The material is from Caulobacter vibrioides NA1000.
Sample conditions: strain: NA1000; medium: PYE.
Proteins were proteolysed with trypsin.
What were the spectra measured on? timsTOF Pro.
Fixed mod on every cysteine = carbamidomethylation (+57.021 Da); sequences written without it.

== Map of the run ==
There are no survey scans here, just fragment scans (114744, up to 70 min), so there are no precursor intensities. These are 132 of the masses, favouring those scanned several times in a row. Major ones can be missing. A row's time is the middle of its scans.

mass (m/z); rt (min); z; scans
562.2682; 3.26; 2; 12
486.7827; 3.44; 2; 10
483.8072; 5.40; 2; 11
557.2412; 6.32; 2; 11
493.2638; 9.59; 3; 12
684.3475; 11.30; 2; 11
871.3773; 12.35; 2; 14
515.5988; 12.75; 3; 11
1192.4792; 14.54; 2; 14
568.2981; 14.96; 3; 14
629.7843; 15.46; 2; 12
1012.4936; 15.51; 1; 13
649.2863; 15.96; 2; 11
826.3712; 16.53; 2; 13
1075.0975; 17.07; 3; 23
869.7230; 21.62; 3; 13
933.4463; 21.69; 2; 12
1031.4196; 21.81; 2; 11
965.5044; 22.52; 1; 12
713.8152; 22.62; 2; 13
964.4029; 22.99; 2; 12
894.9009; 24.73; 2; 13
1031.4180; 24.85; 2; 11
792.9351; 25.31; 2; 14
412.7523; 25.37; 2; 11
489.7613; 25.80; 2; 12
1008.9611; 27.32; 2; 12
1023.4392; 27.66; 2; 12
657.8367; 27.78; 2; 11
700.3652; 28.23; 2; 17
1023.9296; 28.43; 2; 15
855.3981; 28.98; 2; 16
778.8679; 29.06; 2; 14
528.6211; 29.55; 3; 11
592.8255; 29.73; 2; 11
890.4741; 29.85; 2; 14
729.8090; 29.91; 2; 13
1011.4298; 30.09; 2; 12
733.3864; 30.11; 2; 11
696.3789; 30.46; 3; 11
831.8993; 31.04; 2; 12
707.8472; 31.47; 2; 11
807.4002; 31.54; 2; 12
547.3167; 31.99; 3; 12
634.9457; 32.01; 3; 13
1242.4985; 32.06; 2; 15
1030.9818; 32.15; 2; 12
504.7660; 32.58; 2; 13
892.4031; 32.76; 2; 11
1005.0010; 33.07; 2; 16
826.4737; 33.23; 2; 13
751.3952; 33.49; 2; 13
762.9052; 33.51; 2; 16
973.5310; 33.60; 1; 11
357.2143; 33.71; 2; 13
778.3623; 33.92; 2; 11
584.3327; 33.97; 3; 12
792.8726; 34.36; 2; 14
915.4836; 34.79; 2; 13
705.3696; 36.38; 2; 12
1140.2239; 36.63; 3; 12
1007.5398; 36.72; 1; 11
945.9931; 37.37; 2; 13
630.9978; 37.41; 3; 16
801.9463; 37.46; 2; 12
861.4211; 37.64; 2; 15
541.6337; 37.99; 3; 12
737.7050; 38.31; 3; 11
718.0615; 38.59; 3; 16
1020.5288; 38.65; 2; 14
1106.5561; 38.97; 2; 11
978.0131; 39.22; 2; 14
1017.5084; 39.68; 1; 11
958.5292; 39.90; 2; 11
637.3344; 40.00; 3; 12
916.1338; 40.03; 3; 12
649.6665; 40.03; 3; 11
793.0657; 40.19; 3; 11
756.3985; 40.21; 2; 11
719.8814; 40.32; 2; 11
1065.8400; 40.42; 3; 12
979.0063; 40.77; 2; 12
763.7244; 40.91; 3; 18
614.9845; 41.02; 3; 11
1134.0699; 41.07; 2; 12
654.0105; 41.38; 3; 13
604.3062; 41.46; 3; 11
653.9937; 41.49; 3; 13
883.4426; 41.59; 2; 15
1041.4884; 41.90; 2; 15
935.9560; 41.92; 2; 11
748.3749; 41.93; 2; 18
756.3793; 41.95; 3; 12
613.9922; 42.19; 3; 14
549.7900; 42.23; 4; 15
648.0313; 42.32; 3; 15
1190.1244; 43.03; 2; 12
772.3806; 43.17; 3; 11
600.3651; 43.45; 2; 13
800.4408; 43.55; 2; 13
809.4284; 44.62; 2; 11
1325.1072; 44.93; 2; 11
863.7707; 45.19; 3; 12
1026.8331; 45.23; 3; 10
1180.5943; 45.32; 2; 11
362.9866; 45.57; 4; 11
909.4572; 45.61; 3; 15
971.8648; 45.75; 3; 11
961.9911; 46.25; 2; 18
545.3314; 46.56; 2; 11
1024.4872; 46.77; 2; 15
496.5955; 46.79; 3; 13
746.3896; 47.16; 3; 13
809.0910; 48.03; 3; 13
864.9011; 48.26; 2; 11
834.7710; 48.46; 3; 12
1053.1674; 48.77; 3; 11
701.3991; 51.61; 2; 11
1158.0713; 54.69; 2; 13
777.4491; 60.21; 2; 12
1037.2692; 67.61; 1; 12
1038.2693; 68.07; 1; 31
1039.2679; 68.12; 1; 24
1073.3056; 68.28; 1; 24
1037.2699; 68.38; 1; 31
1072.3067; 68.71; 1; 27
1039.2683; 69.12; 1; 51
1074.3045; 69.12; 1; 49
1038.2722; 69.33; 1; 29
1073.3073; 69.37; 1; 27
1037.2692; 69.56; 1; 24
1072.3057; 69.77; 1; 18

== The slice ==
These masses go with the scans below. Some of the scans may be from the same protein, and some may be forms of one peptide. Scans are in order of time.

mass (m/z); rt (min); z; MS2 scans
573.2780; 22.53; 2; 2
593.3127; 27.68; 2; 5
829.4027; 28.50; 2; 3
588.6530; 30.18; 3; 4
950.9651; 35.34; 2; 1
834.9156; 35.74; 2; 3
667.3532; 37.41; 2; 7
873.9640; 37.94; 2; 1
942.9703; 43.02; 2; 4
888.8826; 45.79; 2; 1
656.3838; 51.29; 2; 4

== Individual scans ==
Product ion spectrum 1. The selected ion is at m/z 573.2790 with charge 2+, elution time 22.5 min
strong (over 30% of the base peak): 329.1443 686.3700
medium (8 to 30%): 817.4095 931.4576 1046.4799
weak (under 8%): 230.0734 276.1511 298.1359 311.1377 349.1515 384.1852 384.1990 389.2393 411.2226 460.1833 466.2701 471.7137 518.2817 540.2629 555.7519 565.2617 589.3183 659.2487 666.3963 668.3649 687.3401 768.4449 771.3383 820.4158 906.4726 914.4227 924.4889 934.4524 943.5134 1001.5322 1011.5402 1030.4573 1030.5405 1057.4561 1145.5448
Explained peaks: 276.1511 y2, 311.1377 b3-H2O, 329.1443 b3, 389.2393 y3, 411.2226 internal PAEI, 460.1833 b4, 518.2817 y4, 540.2629 internal PAEIE, 589.3183 y5, 668.3649 y6-H2O, 686.3700 y6, 817.4095 y7, 914.4227 y8-NH3, 931.4576 y8, 1046.4799 y9, 1145.5448 precursor
Best hit: VDNMPAEIEK
Estimated probability: 99%
Protein: Glutamyl-tRNA(Gln) amidotransferase subunit A (gatA, B8GZJ5)

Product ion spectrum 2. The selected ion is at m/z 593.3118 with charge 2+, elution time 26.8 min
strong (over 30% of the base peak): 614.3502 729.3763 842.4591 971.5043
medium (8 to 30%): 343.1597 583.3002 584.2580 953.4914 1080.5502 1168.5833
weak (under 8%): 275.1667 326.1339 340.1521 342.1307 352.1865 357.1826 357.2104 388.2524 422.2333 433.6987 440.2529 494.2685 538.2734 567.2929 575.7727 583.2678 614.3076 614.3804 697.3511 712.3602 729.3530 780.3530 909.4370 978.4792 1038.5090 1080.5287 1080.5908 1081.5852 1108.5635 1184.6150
Explained peaks: no ion series assigned
Best hit: no reliable match

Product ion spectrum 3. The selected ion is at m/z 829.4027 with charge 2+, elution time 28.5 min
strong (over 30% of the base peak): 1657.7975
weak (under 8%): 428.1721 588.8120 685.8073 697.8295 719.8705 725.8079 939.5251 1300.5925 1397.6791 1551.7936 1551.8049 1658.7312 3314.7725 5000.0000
Explained peaks: no ion series assigned
Best hit: no reliable match

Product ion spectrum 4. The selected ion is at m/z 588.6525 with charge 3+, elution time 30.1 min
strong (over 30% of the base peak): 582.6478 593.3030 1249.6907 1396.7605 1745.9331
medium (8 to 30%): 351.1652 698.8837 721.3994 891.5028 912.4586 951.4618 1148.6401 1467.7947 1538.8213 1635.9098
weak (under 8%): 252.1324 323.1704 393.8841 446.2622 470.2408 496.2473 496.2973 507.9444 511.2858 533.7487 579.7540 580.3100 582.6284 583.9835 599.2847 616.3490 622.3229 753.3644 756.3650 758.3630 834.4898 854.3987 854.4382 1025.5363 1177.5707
Explained peaks: 351.1652 b4-NH3, 446.2622 y8++, 496.2473 y4, 582.6478 precursor-H2O+++, 593.3030 y5, 599.2847 b6-NH3, 616.3490 y12-H2O++, 698.8837 y13++, 721.3994 y6, 756.3650 b8-H2O, 834.4898 y7, 891.5028 y8, 912.4586 b10-H2O, 1025.5363 b11-H2O, 1148.6401 y11, 1249.6907 y12, 1396.7605 y13, 1467.7947 y14, 1538.8213 y15, 1635.9098 y16
Best hit: QPAAFTGTVGIKPTYGR
Estimated probability: 99%
Protein: Glutamyl-tRNA(Gln) amidotransferase subunit A (gatA, B8GZJ5)

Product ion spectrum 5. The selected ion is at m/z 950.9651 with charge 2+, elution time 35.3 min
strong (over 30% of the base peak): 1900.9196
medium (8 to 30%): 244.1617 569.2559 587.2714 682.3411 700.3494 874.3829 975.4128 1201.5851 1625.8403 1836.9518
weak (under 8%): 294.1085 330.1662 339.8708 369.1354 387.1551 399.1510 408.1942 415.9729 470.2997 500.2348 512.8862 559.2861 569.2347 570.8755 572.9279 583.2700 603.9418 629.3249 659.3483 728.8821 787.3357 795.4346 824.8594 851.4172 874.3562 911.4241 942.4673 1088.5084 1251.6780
Explained peaks: 244.1617 y2, 330.1662 b3, 569.2559 b6-H2O, 587.2714 b6, 682.3411 b7-H2O, 700.3494 b7, 728.8821 y14++, 787.3357 y7, 795.4346 b8-H2O, 874.3829 y8, 911.4241 y9-CH4SO, 942.4673 precursor-NH3++, 975.4128 y9, 1088.5084 y10, 1201.5851 y11, 1900.9196 precursor
Best hit: TVEDAALLLTSM(ox)SGHDPK
Estimated probability: 99%
Protein: Glutamyl-tRNA(Gln) amidotransferase subunit A (gatA, B8GZJ5)

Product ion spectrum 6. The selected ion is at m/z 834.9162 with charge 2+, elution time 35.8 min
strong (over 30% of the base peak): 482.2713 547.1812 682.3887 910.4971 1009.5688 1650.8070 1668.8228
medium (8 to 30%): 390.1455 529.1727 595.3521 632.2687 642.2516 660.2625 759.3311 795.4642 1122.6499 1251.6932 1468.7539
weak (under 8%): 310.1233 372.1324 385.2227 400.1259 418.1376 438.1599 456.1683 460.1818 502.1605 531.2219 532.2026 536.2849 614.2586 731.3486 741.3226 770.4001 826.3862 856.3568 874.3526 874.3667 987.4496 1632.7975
Explained peaks: 385.2227 y3, 390.1455 a4, 400.1259 b4-H2O, 418.1376 b4, 482.2713 y4, 529.1727 b5-H2O, 547.1812 b5, 595.3521 y5, 632.2687 a6, 642.2516 b6-H2O, 660.2625 b6, 682.3887 y6, 741.3226 b7-H2O, 759.3311 b7, 770.4001 y14++, 795.4642 y7, 856.3568 b8-H2O, 874.3667 b8, 910.4971 y8, 987.4496 b9, 1009.5688 y9, 1122.6499 y10, 1251.6932 y11, 1468.7539 y13, 1668.8228 precursor
Best hit: EAGCEIVDISLPHTK
Estimated probability: 99%
Protein: Glutamyl-tRNA(Gln) amidotransferase subunit A (gatA, B8GZJ5)

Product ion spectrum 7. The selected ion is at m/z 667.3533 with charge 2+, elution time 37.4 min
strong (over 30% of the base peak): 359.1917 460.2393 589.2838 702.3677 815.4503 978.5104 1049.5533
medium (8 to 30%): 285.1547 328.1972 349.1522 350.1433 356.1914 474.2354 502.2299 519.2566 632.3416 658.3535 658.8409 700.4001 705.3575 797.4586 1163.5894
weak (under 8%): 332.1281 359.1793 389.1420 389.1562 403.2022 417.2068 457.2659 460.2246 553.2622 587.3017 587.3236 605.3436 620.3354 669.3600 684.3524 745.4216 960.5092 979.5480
Explained peaks: 285.1547 b3, 328.1972 a4, 349.1522 internal NAY, 356.1914 b4, 359.1917 y3, 457.2659 internal ILET, 460.2393 y4, 502.2299 b5-NH3, 519.2566 b5, 589.2838 y5, 632.3416 b6, 658.3535 precursor-H2O++, 658.8409 precursor-NH3++, 684.3524 y6-H2O, 702.3677 y6, 745.4216 b7, 815.4503 y7, 960.5092 y8-H2O, 978.5104 y8, 1049.5533 y9, 1163.5894 y10
Best hit: GLNAYILETPDK
Estimated probability: 99%
Protein: Glutamyl-tRNA(Gln) amidotransferase subunit A (gatA, B8GZJ5)

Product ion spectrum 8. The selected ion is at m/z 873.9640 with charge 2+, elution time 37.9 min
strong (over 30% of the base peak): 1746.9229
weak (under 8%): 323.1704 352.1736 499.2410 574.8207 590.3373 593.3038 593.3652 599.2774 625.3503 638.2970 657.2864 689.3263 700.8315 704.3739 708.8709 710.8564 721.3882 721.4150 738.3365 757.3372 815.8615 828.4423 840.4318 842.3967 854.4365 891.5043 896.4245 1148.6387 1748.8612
Compared with scan 4, this peptide measures about 17.02 Da lighter. The peaks in common include scan 4's y5, y6, y8 and y11.
Explained peaks: 574.8207 y11++, 593.3038 y5, 599.2774 b6, 625.3503 y12++, 638.2970 b7-H2O, 704.3739 y6-NH3, 721.3882 y6, 757.3372 b8, 891.5043 y8, 896.4245 b10-NH3, 1148.6387 y11
Best hit: (pyro)-QPAAFTGTVGIKPTYGR
Estimated probability: 90%
Protein: Glutamyl-tRNA(Gln) amidotransferase subunit A (gatA, B8GZJ5)

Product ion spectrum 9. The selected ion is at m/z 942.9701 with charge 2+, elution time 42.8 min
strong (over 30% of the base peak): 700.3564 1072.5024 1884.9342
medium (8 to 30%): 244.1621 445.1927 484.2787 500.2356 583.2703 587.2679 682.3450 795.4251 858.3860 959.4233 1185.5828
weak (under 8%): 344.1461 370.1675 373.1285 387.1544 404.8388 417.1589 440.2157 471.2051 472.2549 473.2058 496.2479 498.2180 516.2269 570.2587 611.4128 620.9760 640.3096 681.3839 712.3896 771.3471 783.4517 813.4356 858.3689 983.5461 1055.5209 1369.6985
Relative to scan 5, this peptide measures about 15.99 Da lighter. Shared peaks include scan 5's b6, b7 and y2. Shifted by that mass: that scan's y7 to 771.3471, y9 to 959.4233, y10 to 1072.5024, y11 to 1185.5828.
Explained peaks: 244.1621 y2, 344.1461 internal VED, 445.1927 b4, 471.2051 y9-H2O++, 496.2479 y4, 498.2180 b5-H2O, 516.2269 b5, 587.2679 b6, 640.3096 y6, 682.3450 b7-H2O, 700.3564 b7, 771.3471 y7, 795.4251 b8-H2O, 813.4356 b8, 858.3689 y8, 959.4233 y9, 1072.5024 y10, 1185.5828 y11, 1369.6985 y13, 1884.9342 precursor
Best hit: TVEDAALLLTSMSGHDPK
Estimated probability: 99%
Protein: Glutamyl-tRNA(Gln) amidotransferase subunit A (gatA, B8GZJ5)

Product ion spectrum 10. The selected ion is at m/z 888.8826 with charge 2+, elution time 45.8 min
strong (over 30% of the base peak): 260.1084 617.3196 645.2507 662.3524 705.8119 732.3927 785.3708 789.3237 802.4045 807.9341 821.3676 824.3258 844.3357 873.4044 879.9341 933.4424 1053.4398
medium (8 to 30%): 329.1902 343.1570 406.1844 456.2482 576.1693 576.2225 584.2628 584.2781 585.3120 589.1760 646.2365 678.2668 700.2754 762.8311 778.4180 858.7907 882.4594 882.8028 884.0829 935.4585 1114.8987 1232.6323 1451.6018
Explained peaks: 343.1570 internal NLD, 456.2482 b4, 700.2754 y6, 785.3708 b7-NH3, 802.4045 b7, 844.3357 y8, 933.4424 b8
Best hit: LNLDQFAMGSSNETSY
Estimated probability: 65%
Protein: Glutamyl-tRNA(Gln) amidotransferase subunit A (gatA, B8GZJ5), if the peptide is right

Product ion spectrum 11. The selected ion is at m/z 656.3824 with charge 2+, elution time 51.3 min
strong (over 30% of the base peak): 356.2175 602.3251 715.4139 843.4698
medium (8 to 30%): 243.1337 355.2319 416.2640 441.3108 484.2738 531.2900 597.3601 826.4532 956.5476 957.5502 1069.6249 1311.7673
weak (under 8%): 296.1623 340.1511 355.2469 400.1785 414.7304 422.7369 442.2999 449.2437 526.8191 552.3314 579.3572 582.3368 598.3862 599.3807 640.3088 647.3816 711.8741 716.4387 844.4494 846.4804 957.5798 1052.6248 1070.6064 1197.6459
Explained peaks: 243.1337 b2, 355.2319 internal LLQ, 356.2175 b3, 416.2640 y4, 484.2738 internal ELLQ, 526.8191 y10-NH3++, 531.2900 y5, 579.3572 b5-H2O, 597.3601 b5, 602.3251 y6, 647.3816 precursor-H2O++, 715.4139 y7, 826.4532 y8-NH3, 843.4698 y8, 956.5476 y9, 957.5502 y9 iso1, 1052.6248 y10-NH3, 1069.6249 y10, 1311.7673 precursor
Best hit: LELLQIADAVAR
Estimated probability: 99%
Protein: Transcription termination/antitermination protein NusA (nusA, A0A0H3C3M7)

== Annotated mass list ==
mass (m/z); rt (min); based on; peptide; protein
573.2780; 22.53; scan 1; VDNMPAEIEK; gatA
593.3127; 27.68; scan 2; unknown; -
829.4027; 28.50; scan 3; unknown; -
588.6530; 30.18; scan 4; QPAAFTGTVGIKPTYGR; gatA
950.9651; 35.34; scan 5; TVEDAALLLTSM(ox)SGHDPK; gatA
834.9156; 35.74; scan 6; EAGCEIVDISLPHTK; gatA
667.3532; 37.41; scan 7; GLNAYILETPDK; gatA
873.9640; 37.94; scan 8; (pyro)-QPAAFTGTVGIKPTYGR; gatA
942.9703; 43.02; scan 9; TVEDAALLLTSMSGHDPK; gatA
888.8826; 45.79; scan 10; LNLDQFAMGSSNETSY (uncertain); gatA, if the peptide is right
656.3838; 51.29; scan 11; LELLQIADAVAR; nusA

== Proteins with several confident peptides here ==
- Scans 1, 4, 5, 6, 7, 8 and 9: 5 peptides of Glutamyl-tRNA(Gln) amidotransferase subunit A (gatA, B8GZJ5). These scans cover residues 38-49, 184-200, 222-239, 272-281 and 292-306 of its 489 residues. Scan 10 may belong here too.